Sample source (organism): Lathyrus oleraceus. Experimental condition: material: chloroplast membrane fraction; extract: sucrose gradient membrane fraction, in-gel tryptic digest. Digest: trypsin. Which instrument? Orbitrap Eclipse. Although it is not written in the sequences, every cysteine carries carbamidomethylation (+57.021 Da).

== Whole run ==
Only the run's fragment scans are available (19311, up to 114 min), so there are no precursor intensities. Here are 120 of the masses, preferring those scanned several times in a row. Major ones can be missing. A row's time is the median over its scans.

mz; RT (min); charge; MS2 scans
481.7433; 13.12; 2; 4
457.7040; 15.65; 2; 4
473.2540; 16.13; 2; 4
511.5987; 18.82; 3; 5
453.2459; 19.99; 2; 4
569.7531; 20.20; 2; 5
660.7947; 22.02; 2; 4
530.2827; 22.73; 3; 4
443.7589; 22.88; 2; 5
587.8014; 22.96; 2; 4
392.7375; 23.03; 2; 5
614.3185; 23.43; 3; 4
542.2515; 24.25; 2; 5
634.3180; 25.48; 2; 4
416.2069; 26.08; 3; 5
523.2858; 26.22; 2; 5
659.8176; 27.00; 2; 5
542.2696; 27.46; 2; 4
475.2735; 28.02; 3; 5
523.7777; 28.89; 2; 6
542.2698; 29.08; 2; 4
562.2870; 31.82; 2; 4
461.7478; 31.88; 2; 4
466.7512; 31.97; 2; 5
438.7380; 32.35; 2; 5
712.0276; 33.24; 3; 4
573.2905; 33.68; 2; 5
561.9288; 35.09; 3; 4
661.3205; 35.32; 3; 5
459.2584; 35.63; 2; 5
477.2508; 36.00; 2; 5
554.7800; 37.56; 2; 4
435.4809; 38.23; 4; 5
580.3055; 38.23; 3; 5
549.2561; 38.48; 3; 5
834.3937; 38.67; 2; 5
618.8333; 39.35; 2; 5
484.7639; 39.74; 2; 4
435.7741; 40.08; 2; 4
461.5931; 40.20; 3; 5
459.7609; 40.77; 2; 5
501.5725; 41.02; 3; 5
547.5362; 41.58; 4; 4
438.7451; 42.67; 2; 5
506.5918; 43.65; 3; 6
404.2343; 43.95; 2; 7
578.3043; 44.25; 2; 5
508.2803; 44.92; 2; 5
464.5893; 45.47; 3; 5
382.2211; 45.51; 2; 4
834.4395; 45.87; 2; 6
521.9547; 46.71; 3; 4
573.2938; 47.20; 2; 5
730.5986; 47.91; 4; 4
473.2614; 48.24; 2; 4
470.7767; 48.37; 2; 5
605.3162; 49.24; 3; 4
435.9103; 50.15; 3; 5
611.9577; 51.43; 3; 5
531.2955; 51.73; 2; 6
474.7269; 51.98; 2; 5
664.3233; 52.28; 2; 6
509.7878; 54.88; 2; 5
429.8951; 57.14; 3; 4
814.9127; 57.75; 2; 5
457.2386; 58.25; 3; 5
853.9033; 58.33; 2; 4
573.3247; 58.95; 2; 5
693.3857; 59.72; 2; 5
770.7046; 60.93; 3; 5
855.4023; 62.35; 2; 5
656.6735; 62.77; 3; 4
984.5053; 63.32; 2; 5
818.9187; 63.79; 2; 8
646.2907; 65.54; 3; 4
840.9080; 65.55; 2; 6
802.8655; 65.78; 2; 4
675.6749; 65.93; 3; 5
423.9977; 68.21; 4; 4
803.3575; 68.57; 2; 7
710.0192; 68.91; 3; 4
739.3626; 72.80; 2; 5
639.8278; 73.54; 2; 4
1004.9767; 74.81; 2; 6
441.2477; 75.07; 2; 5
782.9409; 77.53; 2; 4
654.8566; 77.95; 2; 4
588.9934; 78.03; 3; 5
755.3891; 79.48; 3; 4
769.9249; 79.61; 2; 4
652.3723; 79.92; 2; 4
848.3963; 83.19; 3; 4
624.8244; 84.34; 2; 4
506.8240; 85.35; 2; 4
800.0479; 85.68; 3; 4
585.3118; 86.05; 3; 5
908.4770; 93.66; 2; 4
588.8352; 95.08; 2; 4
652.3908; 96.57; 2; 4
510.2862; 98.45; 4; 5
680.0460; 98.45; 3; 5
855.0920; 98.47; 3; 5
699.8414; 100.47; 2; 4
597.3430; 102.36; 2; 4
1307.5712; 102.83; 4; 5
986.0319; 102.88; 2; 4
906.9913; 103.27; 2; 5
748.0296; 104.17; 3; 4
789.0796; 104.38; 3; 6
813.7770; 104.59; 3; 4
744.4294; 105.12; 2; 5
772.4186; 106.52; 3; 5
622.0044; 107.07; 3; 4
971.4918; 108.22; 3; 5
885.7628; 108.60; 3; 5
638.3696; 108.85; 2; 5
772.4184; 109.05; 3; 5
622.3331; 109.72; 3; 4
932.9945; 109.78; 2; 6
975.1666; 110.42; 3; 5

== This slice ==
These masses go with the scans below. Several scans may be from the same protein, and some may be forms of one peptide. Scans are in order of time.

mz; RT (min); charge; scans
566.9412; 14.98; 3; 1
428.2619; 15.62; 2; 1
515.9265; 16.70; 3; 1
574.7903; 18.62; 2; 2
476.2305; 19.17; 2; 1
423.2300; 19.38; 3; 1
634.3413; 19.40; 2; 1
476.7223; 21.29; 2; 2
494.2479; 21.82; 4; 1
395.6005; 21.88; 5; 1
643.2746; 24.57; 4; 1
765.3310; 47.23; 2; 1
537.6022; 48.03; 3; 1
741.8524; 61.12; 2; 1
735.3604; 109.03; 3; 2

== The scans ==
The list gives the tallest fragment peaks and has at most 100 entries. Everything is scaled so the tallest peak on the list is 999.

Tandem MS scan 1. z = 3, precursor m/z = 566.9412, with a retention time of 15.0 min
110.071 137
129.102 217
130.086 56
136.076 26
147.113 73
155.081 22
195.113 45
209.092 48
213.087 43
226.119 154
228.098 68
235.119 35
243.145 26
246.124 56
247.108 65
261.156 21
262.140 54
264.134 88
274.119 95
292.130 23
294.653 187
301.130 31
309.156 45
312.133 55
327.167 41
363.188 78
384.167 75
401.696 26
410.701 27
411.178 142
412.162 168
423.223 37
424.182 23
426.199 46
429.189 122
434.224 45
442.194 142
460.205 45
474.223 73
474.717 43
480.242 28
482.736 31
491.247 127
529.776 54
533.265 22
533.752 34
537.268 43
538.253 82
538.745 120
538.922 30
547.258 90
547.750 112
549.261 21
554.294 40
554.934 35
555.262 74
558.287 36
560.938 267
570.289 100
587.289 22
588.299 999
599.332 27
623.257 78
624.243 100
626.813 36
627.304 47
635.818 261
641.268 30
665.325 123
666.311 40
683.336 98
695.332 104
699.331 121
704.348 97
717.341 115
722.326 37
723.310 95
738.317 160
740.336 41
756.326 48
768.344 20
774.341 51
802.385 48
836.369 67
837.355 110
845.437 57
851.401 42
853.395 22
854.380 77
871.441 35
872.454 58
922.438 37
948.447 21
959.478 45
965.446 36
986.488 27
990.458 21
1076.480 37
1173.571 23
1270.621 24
Possible sequences: {"QYHPDVNKEPGATDK": 0.99}
Protein: DnaJ homologue (P92424)
Peak labels: 147.113 = y1, 262.140 = y2, 363.188 = y3, 434.224 = y4, 491.247 = y5, 246.124 = y5(2+), 588.299 = y6, 294.653 = y6(2+), 717.341 = y7, 845.437 = y8, 423.223 = y8(2+), 959.478 = y9, 480.242 = y9(2+), 529.776 = y10(2+), 1173.571 = y11, 587.289 = y11(2+), 1270.621 = y12, 635.818 = y12(2+), 704.348 = y13(2+), 292.130 = b2, 429.189 = b3, 641.268 = b5, 740.336 = b6, 854.380 = b7, 129.102 = y1-18, 130.086 = y1-17, 474.223 = y5-17, 570.289 = y6-18, 699.331 = y7-18, 626.813 = y12-18(2+), 627.304 = y12-17(2+), 274.119 = b2-18, 411.178 = b3-18, 412.162 = b3-17, 623.257 = b5-18, 624.243 = b5-17, 312.133 = b5-18(2+), 722.326 = b6-18, 723.310 = b6-17, 836.369 = b7-18, 837.355 = b7-17, 965.446 = b8-17, 482.736 = b8-18(2+), 547.258 = b9-18(2+), 547.750 = b9-17(2+), 768.344 = b14-17(2+), 264.134 = a2, 560.938 = p-18(3+), 155.081 = internal-PG, 213.087 = internal-PD, 226.119 = internal-PGA, 235.119 = internal-HP, 243.145 = internal-NK, 301.130 = internal-YH, 327.167 = internal-PGAT, 426.199 = internal-PDVN, 442.194 = internal-PGATD, 554.294 = internal-PDVNK, 683.336 = internal-PDVNKE, 110.071 = Imm-H, 136.076 = Imm-Y

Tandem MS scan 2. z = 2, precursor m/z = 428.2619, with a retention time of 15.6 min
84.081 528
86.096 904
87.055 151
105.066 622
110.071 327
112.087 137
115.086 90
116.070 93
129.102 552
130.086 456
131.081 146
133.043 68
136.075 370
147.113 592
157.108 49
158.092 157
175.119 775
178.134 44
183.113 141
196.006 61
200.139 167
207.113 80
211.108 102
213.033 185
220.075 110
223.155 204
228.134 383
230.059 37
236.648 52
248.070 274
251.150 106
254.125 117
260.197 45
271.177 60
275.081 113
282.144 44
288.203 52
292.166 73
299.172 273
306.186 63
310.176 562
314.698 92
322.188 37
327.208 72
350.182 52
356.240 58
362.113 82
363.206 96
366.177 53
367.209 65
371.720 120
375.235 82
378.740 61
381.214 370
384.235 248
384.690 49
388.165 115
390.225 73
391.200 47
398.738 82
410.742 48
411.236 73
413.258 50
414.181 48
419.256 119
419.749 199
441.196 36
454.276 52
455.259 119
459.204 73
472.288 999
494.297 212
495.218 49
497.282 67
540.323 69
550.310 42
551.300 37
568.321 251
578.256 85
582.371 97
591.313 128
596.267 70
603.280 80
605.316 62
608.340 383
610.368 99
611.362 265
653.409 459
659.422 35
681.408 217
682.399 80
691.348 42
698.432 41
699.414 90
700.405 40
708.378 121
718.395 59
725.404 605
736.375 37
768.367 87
Possible sequences: {"LNRPSIR": 0.99}
Protein: DnaJ homologue (P92424)
Peak labels: 175.119 = y1, 288.203 = y2, 375.235 = y3, 472.288 = y4, 236.648 = y4(2+), 314.698 = y5(2+), 371.720 = y6(2+), 228.134 = b2, 384.235 = b3, 568.321 = b5, 681.408 = b6, 157.108 = y1-18, 158.092 = y1-17, 271.177 = y2-17, 454.276 = y4-18, 455.259 = y4-17, 611.362 = y5-17, 306.186 = y5-17(2+), 725.404 = y6-17, 363.206 = y6-17(2+), 211.108 = b2-17, 367.209 = b3-17, 550.310 = b5-18, 200.139 = a2, 356.240 = a3, 540.323 = a5, 653.409 = a6, 419.256 = p-18(2+), 419.749 = p-17(2+), 86.096 = Imm-L/I, 87.055 = Imm-N, 112.087 = Imm-R-17
Another precursor seems to contribute: SCNLAYK [z=2] - 147.113 = y1, 248.070 = b2, 310.176 = y2, 362.113 = b3, 381.214 = y3, 494.297 = y4, 608.340 = y5, 768.367 = y6

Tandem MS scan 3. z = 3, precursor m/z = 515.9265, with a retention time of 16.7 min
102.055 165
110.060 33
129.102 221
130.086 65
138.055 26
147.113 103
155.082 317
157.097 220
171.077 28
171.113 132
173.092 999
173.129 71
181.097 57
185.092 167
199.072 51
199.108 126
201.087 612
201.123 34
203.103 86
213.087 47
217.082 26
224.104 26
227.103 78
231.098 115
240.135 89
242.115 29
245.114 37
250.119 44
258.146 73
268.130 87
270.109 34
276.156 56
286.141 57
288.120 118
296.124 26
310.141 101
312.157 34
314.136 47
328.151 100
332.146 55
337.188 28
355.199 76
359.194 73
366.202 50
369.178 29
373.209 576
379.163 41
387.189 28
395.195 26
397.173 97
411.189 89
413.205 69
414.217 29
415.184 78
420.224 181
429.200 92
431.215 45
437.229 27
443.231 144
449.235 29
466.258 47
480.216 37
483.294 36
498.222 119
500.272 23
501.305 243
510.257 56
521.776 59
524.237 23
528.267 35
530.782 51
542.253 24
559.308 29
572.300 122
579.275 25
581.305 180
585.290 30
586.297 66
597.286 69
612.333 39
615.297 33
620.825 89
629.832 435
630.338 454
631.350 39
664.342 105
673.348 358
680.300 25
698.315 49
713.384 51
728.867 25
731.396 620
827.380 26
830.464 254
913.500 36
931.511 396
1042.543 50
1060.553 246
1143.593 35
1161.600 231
Possible sequences: {"AESPTETVTEKPEK": 0.99}
Protein: DnaJ homologue (P92424)
Peak labels: 147.113 = y1, 276.156 = y2, 373.209 = y3, 501.305 = y4, 731.396 = y6, 366.202 = y6(2+), 830.464 = y7, 931.511 = y8, 466.258 = y8(2+), 1060.553 = y9, 530.782 = y9(2+), 1161.600 = y10, 581.305 = y10(2+), 629.832 = y11(2+), 420.224 = y11(3+), 673.348 = y12(2+), 449.235 = y12(3+), 201.087 = b2, 288.120 = b3, 129.102 = y1-18, 130.086 = y1-17, 258.146 = y2-18, 355.199 = y3-18, 483.294 = y4-18, 612.333 = y5-18, 713.384 = y6-18, 913.500 = y8-18, 1042.543 = y9-18, 521.776 = y9-18(2+), 1143.593 = y10-18, 572.300 = y10-18(2+), 620.825 = y11-18(2+), 664.342 = y12-18(2+), 728.867 = y13-18(2+), 270.109 = b3-18, 173.092 = a2, 510.257 = p-17(3+), 157.097 = internal-SP-28, 171.113 = internal-PT-28, 173.129 = internal-TV-28, 181.097 = internal-PT-18, 185.092 = internal-SP, 199.072 = internal-ES-18, 199.108 = internal-PT, 201.123 = internal-TV, 203.103 = internal-TE-28, 213.087 = internal-TE-18, 217.082 = internal-ES, 227.103 = internal-PE, 231.098 = internal-TE, 268.130 = internal-SPT-18, 286.141 = internal-SPT, 296.124 = internal-ESP-18, 310.141 = internal-PTE-18, 314.136 = internal-ESP, 328.151 = internal-PTE, 332.146 = internal-TET, 359.194 = internal-TEK, 415.184 = internal-ESPT, 429.200 = internal-PTET, 431.215 = internal-TETV, 528.267 = internal-PTETV, 102.055 = Imm-E, 630.338 = y11(2+) 13C

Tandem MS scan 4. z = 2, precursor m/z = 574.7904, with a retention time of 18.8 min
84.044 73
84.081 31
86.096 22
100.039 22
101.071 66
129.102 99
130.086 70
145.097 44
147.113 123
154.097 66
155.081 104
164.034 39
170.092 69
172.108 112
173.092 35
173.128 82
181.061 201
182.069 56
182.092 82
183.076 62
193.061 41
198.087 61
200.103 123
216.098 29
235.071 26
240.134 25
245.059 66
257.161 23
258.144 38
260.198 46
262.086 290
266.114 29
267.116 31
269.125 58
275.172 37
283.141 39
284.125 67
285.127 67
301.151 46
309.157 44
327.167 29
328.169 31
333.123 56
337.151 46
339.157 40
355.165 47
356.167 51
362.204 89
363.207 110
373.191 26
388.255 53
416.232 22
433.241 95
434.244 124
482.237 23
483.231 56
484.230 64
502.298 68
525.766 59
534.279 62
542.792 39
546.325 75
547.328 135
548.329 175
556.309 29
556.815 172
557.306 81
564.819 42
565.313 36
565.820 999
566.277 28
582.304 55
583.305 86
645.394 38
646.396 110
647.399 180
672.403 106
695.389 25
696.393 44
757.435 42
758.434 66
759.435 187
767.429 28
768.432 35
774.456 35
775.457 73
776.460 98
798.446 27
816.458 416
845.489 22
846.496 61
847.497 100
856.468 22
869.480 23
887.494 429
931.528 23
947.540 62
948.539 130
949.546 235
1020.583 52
Possible sequences: {"NM(ox)AGSVANGALK": 0.99}
Protein: DnaJ homologue (P92424)
Peak labels: 147.113 = y1, 260.198 = y2, 388.255 = y4, 502.298 = y5, 672.403 = y7, 759.435 = y8, 816.458 = y9, 887.494 = y10, 262.086 = b2, 333.123 = b3, 129.102 = y1-18, 130.086 = y1-17, 556.309 = y6-17, 798.446 = y9-18, 869.480 = y10-18, 198.087 = b2-64, 245.059 = b2-17, 269.125 = b3-64, 542.792 = p-64(2+), 566.277 = p-17(2+), 216.098 = internal-AGS, 240.134 = internal-SVA-18, 258.144 = internal-SVA, 84.081 = Imm-K-17, 86.096 = Imm-L/I

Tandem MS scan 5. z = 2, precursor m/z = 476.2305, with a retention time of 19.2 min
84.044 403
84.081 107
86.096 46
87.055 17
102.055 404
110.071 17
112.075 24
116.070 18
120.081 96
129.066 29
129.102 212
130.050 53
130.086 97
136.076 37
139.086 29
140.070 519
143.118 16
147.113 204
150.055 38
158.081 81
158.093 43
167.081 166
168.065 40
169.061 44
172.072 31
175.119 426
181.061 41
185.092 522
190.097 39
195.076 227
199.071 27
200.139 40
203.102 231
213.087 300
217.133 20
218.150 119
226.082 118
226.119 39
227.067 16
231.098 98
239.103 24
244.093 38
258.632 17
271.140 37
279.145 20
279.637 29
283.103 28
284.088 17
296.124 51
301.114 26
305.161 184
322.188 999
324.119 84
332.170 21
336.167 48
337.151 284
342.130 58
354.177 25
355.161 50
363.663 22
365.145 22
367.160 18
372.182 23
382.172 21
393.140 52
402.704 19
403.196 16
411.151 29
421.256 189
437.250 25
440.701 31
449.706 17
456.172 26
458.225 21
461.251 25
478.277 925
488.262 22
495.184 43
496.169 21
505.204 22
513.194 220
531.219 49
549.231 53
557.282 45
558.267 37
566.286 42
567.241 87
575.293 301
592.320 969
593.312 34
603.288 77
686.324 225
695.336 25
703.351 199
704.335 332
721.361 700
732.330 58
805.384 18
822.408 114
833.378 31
Possible sequences: {"ETENGVFR": 0.99}
Protein: Variant 2 (KIW84_020221, A0A9D4Y6L2)
Peak labels: 175.119 = y1, 322.188 = y2, 421.256 = y3, 478.277 = y4, 592.320 = y5, 721.361 = y6, 822.408 = y7, 231.098 = b2, 158.093 = y1-17, 305.161 = y2-17, 461.251 = y4-17, 575.293 = y5-17, 703.351 = y6-18, 704.335 = y6-17, 805.384 = y7-17, 402.704 = y7-18(2+), 403.196 = y7-17(2+), 213.087 = b2-18, 342.130 = b3-18, 456.172 = b4-18, 513.194 = b5-18, 102.055 = a1, 203.102 = a2, 172.072 = internal-NG, 226.082 = internal-EN-18, 244.093 = internal-EN, 271.140 = internal-NGV, 283.103 = internal-ENG-18, 301.114 = internal-ENG, 84.044 = Imm-E-18, 87.055 = Imm-N, 120.081 = Imm-F

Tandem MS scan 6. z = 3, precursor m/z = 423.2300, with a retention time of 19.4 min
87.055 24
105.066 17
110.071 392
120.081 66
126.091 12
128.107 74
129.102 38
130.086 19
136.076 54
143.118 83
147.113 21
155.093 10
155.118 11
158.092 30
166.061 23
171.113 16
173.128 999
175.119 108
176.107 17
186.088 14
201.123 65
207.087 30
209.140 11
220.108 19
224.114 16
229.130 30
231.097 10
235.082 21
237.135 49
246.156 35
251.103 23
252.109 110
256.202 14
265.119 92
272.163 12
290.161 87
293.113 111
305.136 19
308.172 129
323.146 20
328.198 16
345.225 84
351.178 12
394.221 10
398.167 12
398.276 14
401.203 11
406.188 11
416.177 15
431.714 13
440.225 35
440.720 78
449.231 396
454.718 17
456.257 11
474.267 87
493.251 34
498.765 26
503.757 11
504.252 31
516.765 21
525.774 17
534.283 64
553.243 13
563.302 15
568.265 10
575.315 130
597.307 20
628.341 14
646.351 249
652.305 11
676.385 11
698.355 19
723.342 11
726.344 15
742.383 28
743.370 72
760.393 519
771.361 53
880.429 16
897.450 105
Possible sequences: {"SIAVHNATEVAR": 0.99}
Protein: Variant 2 (KIW84_020221, A0A9D4Y6L2)
Peak labels: 175.119 = y1, 246.156 = y2, 345.225 = y3, 474.267 = y4, 575.315 = y5, 646.351 = y6, 760.393 = y7, 897.450 = y8, 449.231 = y8(2+), 498.765 = y9(2+), 534.283 = y10(2+), 394.221 = y11(3+), 201.123 = b2, 272.163 = b3, 158.092 = y1-17, 229.130 = y2-17, 328.198 = y3-17, 456.257 = y4-18, 628.341 = y6-18, 742.383 = y7-18, 743.370 = y7-17, 880.429 = y8-17, 440.225 = y8-18(2+), 440.720 = y8-17(2+), 525.774 = y10-17(2+), 173.128 = a2, 143.118 = internal-AV-28, 171.113 = internal-AV, 186.088 = internal-NA, 209.140 = internal-VH-28, 224.114 = internal-HN-28, 231.097 = internal-TE, 237.135 = internal-VH, 252.109 = internal-HN, 308.172 = internal-AVH, 323.146 = internal-HNA, 351.178 = internal-VHN, 401.203 = internal-ATEV, 416.177 = internal-NATE, 87.055 = Imm-N, 110.071 = Imm-H

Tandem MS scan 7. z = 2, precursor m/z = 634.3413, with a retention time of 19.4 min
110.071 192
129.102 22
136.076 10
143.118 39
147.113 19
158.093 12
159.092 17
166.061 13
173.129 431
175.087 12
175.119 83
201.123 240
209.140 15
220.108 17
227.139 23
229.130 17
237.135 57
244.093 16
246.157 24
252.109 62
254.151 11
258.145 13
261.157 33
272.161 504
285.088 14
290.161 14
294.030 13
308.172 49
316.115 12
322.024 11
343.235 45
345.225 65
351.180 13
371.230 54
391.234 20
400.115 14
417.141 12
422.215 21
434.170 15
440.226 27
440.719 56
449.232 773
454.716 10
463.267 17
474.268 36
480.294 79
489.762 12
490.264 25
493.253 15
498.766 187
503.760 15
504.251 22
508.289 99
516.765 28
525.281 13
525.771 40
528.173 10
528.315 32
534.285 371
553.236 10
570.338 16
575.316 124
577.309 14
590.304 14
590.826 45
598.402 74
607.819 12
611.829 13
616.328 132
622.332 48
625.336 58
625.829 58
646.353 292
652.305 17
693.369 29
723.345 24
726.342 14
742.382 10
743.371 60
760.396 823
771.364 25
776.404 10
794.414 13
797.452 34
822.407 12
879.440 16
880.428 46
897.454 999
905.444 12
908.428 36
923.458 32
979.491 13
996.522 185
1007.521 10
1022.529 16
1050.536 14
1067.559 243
Same neutral mass as scan 6, at another charge and at about the same time. Shared peaks include that scan's y4, y5, y6, y7, y8, y8(2+), y9(2+) and y10(2+).
Possible sequences: {"SIAVHNATEVAR": 0.99}
Protein: Variant 2 (KIW84_020221, A0A9D4Y6L2)
Peak labels: 175.119 = y1, 246.157 = y2, 345.225 = y3, 474.268 = y4, 575.316 = y5, 646.353 = y6, 760.396 = y7, 897.454 = y8, 449.232 = y8(2+), 996.522 = y9, 498.766 = y9(2+), 1067.559 = y10, 534.285 = y10(2+), 590.826 = y11(2+), 201.123 = b2, 272.161 = b3, 371.230 = b4, 508.289 = b5, 622.332 = b6, 693.369 = b7, 794.414 = b8, 923.458 = b9, 1022.529 = b10, 158.093 = y1-17, 229.130 = y2-17, 742.382 = y7-18, 743.371 = y7-17, 879.440 = y8-18, 880.428 = y8-17, 440.226 = y8-18(2+), 440.719 = y8-17(2+), 979.491 = y9-17, 489.762 = y9-18(2+), 1050.536 = y10-17, 525.281 = y10-18(2+), 525.771 = y10-17(2+), 254.151 = b3-18, 776.404 = b8-18, 905.444 = b9-18, 173.129 = a2, 343.235 = a4, 480.294 = a5, 625.336 = p-18(2+), 625.829 = p-17(2+), 209.140 = internal-VH-28, 237.135 = internal-VH, 252.109 = internal-HN, 308.172 = internal-AVH, 351.180 = internal-VHN, 422.215 = internal-AVHN, 110.071 = Imm-H

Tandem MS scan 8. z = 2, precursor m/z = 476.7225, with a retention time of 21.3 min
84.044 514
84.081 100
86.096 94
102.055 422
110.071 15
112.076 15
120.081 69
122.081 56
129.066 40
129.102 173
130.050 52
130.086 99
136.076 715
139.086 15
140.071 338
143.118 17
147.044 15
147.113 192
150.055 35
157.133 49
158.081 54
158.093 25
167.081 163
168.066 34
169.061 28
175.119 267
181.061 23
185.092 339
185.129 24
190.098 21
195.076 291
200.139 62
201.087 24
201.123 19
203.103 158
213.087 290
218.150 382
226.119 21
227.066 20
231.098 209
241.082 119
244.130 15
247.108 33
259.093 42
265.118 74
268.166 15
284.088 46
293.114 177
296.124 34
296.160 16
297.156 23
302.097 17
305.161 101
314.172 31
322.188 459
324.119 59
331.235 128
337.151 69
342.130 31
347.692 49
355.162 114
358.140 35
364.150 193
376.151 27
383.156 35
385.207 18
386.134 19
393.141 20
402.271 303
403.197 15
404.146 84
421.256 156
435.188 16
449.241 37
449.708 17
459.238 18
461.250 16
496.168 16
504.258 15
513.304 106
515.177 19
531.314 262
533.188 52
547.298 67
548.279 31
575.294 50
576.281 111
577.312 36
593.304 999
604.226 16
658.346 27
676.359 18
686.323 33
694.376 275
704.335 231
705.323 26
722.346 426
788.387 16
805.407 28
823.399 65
Against scan 5, this peptide measures about 0.98 Da heavier. Shared peaks include that scan's b2, y1, y2 and y3. Moved by the same mass: scan 5's y5 to 593.304, y6 to 722.346, y7 to 823.399.
Possible sequences: {"ETEN(deam)GVFR": 0.95}
Protein: Variant 2 (KIW84_020221, A0A9D4Y6L2)
Peak labels: 175.119 = y1, 322.188 = y2, 421.256 = y3, 593.304 = y5, 297.156 = y5(2+), 722.346 = y6, 823.399 = y7, 231.098 = b2, 158.093 = y1-17, 305.161 = y2-17, 461.250 = y4-17, 576.281 = y5-17, 704.335 = y6-18, 705.323 = y6-17, 403.197 = y7-18(2+), 213.087 = b2-18, 342.130 = b3-18, 102.055 = a1, 203.103 = a2, 284.088 = internal-EN(deam)G-18, 302.097 = internal-EN(deam)G, 84.044 = Imm-E-18, 120.081 = Imm-F

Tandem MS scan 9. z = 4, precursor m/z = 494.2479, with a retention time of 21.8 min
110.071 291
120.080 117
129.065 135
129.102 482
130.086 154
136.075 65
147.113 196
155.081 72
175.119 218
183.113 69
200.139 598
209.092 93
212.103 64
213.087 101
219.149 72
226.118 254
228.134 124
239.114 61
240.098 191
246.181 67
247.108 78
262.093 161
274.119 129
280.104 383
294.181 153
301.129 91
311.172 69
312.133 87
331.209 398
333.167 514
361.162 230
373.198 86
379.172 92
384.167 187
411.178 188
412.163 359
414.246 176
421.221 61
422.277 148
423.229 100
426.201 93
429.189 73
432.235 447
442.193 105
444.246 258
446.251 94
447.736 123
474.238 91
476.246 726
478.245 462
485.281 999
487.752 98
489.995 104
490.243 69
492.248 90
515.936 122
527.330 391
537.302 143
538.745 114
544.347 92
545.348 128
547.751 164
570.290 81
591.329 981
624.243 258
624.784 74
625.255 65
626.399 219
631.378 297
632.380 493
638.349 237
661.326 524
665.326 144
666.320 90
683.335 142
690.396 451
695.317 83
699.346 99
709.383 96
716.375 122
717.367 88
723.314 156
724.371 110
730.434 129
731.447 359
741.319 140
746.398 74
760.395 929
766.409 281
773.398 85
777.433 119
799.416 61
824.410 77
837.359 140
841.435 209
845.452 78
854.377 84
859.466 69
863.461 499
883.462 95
Relative to scan 1, this peptide measures about 275.16 Da heavier. Recurring here: that scan's b3, b7 and y1. Moved by the same mass: that scan's y2 to 537.302 (y4 here), y3 to 638.349 (y5 here), y4 to 709.383 (y6 here), y5 to 766.409 (y7 here), y6 to 863.461 (y8 here).
Possible sequences: {"QYHPDVNKEPGATDKFK": 0.99}
Protein: DnaJ homologue (P92424)
Peak labels: 147.113 = y1, 294.181 = y2, 422.277 = y3, 537.302 = y4, 638.349 = y5, 709.383 = y6, 766.409 = y7, 863.461 = y8, 432.235 = y8(2+), 773.398 = y14(2+), 515.936 = y14(3+), 429.189 = b3, 854.377 = b7, 129.102 = y1-18, 130.086 = y1-17, 845.452 = y8-18, 423.229 = y8-18(2+), 487.752 = y9-18(2+), 274.119 = b2-18, 411.178 = b3-18, 412.163 = b3-17, 624.243 = b5-17, 312.133 = b5-18(2+), 723.314 = b6-17, 837.359 = b7-17, 547.751 = b9-17(2+), 624.784 = b11-17(2+), 489.995 = p-17(4+), 226.118 = internal-PGA, 426.201 = internal-PDVN, 442.193 = internal-PGATD, 492.248 = internal-TDKF, 570.290 = internal-PGATDK, 683.335 = internal-PDVNKE, 110.071 = Imm-H, 120.080 = Imm-F, 136.075 = Imm-Y, 490.243 = p-17(4+) 13C

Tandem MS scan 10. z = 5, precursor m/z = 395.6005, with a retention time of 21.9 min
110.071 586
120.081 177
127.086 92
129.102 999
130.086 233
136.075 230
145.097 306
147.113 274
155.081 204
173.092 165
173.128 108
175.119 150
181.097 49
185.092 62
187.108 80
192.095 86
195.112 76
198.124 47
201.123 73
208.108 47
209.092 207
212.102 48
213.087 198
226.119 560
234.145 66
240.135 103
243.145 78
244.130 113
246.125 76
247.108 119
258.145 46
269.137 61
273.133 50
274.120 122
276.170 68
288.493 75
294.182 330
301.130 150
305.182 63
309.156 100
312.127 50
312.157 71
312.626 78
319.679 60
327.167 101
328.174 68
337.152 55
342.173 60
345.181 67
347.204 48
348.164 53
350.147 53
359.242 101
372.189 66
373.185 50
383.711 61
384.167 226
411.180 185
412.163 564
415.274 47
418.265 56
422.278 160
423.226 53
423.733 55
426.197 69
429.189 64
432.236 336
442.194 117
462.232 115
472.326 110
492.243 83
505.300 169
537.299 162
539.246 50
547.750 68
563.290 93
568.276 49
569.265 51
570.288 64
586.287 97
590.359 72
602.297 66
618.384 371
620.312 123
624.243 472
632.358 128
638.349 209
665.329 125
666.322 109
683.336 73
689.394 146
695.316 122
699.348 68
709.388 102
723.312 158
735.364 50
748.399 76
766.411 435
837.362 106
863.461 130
The same neutral mass as scan 9, at another charge and at about the same time. Recurring here: that scan's y2, y3, y4, y5, y6, y7, y8 and y8(2+).
Possible sequences: {"QYHPDVNKEPGATDKFK": 0.99}
Protein: DnaJ homologue (P92424)
Peak labels: 147.113 = y1, 294.182 = y2, 422.278 = y3, 537.299 = y4, 638.349 = y5, 319.679 = y5(2+), 709.388 = y6, 766.411 = y7, 383.711 = y7(2+), 863.461 = y8, 432.236 = y8(2+), 288.493 = y8(3+), 429.189 = b3, 129.102 = y1-18, 130.086 = y1-17, 276.170 = y2-18, 748.399 = y7-18, 423.226 = y8-18(2+), 274.120 = b2-18, 411.180 = b3-18, 412.163 = b3-17, 624.243 = b5-17, 312.127 = b5-18(2+), 312.626 = b5-17(2+), 723.312 = b6-17, 837.362 = b7-17, 547.750 = b9-17(2+), 226.119 = internal-PGA, 312.157 = internal-PDV, 327.167 = internal-PGAT, 350.147 = internal-HPD, 372.189 = internal-NKE, 426.197 = internal-PDVN, 442.194 = internal-PGATD, 492.243 = internal-TDKF, 570.288 = internal-PGATDK, 683.336 = internal-PDVNKE, 110.071 = Imm-H, 120.081 = Imm-F, 136.075 = Imm-Y

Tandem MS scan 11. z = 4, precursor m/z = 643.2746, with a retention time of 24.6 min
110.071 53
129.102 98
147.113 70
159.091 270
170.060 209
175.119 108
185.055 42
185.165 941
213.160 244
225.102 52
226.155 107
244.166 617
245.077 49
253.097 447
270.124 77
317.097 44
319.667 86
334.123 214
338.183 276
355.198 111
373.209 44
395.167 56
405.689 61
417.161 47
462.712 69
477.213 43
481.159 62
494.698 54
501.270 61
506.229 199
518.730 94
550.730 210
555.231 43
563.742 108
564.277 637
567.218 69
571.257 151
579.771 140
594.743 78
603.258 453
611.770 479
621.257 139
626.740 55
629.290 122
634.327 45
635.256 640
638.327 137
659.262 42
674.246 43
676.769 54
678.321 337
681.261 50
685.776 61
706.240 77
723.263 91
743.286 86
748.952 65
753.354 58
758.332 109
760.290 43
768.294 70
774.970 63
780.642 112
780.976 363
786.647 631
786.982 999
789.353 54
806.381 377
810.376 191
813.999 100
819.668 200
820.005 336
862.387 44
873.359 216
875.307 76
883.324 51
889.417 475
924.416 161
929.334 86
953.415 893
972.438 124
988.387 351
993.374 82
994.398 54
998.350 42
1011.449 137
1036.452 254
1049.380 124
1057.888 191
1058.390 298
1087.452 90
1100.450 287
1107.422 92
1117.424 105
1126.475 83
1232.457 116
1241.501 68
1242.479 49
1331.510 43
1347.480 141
Possible sequences: {"IVLERDDEDDEDDSNGDHQEPK": 0.99}
Protein: Variant 2 (KIW84_020221, A0A9D4Y6L2)
Peak labels: 147.113 = y1, 244.166 = y2, 373.209 = y3, 501.270 = y4, 638.327 = y5, 319.667 = y5(2+), 753.354 = y6, 810.376 = y7, 405.689 = y7(2+), 924.416 = y8, 462.712 = y8(2+), 1011.449 = y9, 506.229 = y9(2+), 1126.475 = y10, 563.742 = y10(2+), 1241.501 = y11, 621.257 = y11(2+), 685.776 = y12(2+), 743.286 = y13(2+), 748.952 = y19(3+), 786.647 = y20(3+), 819.668 = y21(3+), 213.160 = b2, 129.102 = y1-18, 226.155 = y2-18, 355.198 = y3-18, 555.231 = y10-17(2+), 676.769 = y12-18(2+), 185.165 = a2, 395.167 = internal-HQE, 110.071 = Imm-H, 786.982 = y20(3+) 13C, 820.005 = y21(3+) 13C
Another precursor seems to contribute: WM(ox)M(ox)QNPEYR [z=2] - 175.119 = y1, 334.123 = b2, 338.183 = y2, 481.159 = b3, 564.277 = y4, 678.321 = y5, 723.263 = b5, 806.381 = y6, 953.415 = y7, 1100.450 = y8

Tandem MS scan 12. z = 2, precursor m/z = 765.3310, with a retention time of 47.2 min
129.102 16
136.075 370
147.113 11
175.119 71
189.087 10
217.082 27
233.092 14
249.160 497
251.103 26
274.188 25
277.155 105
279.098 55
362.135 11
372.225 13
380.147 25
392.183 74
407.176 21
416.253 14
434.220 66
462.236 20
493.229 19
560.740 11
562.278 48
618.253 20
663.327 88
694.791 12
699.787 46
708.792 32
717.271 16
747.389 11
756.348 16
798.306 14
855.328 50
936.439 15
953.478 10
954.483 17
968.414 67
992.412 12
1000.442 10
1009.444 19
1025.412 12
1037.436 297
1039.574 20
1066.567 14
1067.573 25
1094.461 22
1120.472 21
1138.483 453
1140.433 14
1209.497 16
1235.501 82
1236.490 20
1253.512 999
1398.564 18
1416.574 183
Possible sequences: no peptide assigned

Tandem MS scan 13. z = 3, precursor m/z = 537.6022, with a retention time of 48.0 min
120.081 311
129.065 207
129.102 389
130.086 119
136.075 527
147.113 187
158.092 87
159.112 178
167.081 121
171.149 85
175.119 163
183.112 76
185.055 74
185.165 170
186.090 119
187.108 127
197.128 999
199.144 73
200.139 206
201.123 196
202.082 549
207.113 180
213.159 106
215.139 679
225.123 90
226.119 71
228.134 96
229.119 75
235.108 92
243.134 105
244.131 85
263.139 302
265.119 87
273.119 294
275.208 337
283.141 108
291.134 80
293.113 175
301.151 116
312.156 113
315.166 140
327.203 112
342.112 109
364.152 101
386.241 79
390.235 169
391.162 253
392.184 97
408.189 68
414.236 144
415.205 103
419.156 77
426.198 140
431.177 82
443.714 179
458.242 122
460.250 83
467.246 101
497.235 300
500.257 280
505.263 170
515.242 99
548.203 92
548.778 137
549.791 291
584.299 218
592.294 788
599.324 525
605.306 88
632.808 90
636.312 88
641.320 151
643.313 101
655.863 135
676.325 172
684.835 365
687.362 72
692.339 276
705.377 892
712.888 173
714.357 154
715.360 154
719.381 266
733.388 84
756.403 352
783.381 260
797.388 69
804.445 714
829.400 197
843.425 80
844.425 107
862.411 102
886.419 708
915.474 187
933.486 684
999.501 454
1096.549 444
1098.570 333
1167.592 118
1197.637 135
Possible sequences: {"EISNAYEVLSDDKK": 0.99}
Protein: DnaJ homologue (P92424)
Peak labels: 147.113 = y1, 275.208 = y2, 390.235 = y3, 505.263 = y4, 592.294 = y5, 705.377 = y6, 804.445 = y7, 933.486 = y8, 467.246 = y8(2+), 1096.549 = y9, 548.778 = y9(2+), 1167.592 = y10, 584.299 = y10(2+), 641.320 = y11(2+), 684.835 = y12(2+), 243.134 = b2, 515.242 = b5, 129.102 = y1-18, 130.086 = y1-17, 187.108 = y3-17(2+), 244.131 = y4-18(2+), 687.362 = y6-18, 915.474 = y8-18, 458.242 = y8-18(2+), 632.808 = y11-17(2+), 676.325 = y12-17(2+), 225.123 = b2-18, 312.156 = b3-18, 426.198 = b4-18, 497.235 = b5-18, 215.139 = a2, 273.119 = internal-SNA, 315.166 = internal-ISN, 364.152 = internal-AYE, 392.184 = internal-YEV, 431.177 = internal-LSDD, 136.075 = Imm-Y
Another precursor seems to contribute: VSNIVVIGHSACGGIK [z=3] - 301.151 = b3, 414.236 = b4, 605.306 = y6, 692.339 = y7, 829.400 = y8, 886.419 = y9, 999.501 = y10, 1098.570 = y11, 1197.637 = y12

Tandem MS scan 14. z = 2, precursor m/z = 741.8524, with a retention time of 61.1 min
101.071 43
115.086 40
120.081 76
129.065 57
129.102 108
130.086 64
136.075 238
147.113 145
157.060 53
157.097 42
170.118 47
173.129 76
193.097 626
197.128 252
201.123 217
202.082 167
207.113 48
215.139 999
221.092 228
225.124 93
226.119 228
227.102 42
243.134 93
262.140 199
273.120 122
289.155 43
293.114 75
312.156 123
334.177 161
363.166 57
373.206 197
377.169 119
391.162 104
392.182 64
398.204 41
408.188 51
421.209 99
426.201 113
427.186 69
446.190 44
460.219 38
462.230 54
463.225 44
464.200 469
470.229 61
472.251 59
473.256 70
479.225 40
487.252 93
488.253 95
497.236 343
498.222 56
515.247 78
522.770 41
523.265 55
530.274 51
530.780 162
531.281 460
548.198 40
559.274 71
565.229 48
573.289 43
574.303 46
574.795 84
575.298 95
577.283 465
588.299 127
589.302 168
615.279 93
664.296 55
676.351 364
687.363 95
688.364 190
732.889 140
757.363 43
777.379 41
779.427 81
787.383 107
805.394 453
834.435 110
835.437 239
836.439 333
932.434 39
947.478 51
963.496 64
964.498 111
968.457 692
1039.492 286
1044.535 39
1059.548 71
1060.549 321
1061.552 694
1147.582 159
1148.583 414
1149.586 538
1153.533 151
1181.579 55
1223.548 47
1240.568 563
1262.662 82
Against scan 13, this peptide measures about 128.09 Da lighter. Recurring here: scan 13's b2, b5 and y1. Shifted by that mass: scan 13's y3 to 262.140 (y2 here), y4 to 377.169 (y3 here), y5 to 464.200 (y4 here), y6 to 577.283 (y5 here), y7 to 676.351 (y6 here).
Possible sequences: {"EISNAYEVLSDDK": 0.99}
Protein: DnaJ homologue (P92424)
Peak labels: 147.113 = y1, 262.140 = y2, 377.169 = y3, 464.200 = y4, 577.283 = y5, 676.351 = y6, 805.394 = y7, 968.457 = y8, 1039.492 = y9, 1153.533 = y10, 1240.568 = y11, 243.134 = b2, 515.247 = b5, 129.102 = y1-18, 130.086 = y1-17, 446.190 = y4-18, 559.274 = y5-18, 787.383 = y7-18, 1223.548 = y11-17, 225.124 = b2-18, 312.156 = b3-18, 426.201 = b4-18, 427.186 = b4-17, 497.236 = b5-18, 498.222 = b5-17, 215.139 = a2, 173.129 = internal-IS-28, 201.123 = internal-IS, 202.082 = internal-SN, 273.120 = internal-SNA, 293.114 = internal-YE, 392.182 = internal-YEV, 136.075 = Imm-Y
Another precursor seems to contribute: GYISPQFVTNPEK [z=2] - 221.092 = b2, 334.177 = b3, 373.206 = y3, 421.209 = b4, 487.252 = y4, 588.299 = y5, 687.363 = y6, 834.435 = y7, 1059.548 = y9

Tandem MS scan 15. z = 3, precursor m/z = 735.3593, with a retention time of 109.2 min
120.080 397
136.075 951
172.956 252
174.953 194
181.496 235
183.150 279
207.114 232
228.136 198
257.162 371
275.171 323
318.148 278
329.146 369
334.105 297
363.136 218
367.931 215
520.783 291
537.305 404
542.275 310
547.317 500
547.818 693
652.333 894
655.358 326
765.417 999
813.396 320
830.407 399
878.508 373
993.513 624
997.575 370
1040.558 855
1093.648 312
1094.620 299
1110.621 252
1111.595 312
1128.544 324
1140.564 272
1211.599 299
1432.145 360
Possible sequences: {"VDNIM(ox)GIAYAM(ox)DLLDYVQK": 0.99}
Protein: Variant 2 (KIW84_020221, A0A9D4Y6L2)
Peak labels: 275.171 = y2, 537.305 = y4, 652.333 = y5, 765.417 = y6, 878.508 = y7, 1140.564 = y9, 1211.599 = y10, 329.146 = b3, 830.407 = b8, 257.162 = y2-18, 228.136 = internal-NI, 318.148 = internal-IM(ox)G, 334.105 = internal-AM(ox)D, 136.075 = Imm-Y

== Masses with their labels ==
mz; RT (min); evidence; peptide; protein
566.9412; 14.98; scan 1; QYHPDVNKEPGATDK; DnaJ homologue (P92424)
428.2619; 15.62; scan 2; LNRPSIR; DnaJ homologue (P92424)
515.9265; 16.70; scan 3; AESPTETVTEKPEK; DnaJ homologue (P92424)
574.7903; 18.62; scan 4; NM(ox)AGSVANGALK; DnaJ homologue (P92424)
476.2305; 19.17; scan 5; ETENGVFR; Variant 2 (A0A9D4Y6L2)
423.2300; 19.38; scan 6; SIAVHNATEVAR; Variant 2 (A0A9D4Y6L2)
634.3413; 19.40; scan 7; SIAVHNATEVAR; Variant 2 (A0A9D4Y6L2)
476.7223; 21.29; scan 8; ETEN(deam)GVFR; Variant 2 (A0A9D4Y6L2)
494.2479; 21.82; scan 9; QYHPDVNKEPGATDKFK; DnaJ homologue (P92424)
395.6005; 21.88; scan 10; QYHPDVNKEPGATDKFK; DnaJ homologue (P92424)
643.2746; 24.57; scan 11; IVLERDDEDDEDDSNGDHQEPK; Variant 2 (A0A9D4Y6L2)
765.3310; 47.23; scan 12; unlabelled; -
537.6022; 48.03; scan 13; EISNAYEVLSDDKK; DnaJ homologue (P92424)
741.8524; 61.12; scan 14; EISNAYEVLSDDK; DnaJ homologue (P92424)
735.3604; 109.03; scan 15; VDNIM(ox)GIAYAM(ox)DLLDYVQK; Variant 2 (A0A9D4Y6L2)

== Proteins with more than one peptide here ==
- Scans 1, 2, 3, 4, 9, 10, 13 and 14: 7 peptides of DnaJ homologue (P92424). These scans cover residues 97-127, 391-397, 454-467 and 481-492 of its 498 residues.
- Scans 5, 6, 7, 8, 11 and 15: 4 peptides of Variant 2 (KIW84_020221, A0A9D4Y6L2). These scans cover residues 206-213, 275-286, 405-423 and 563-584 of its 673 residues.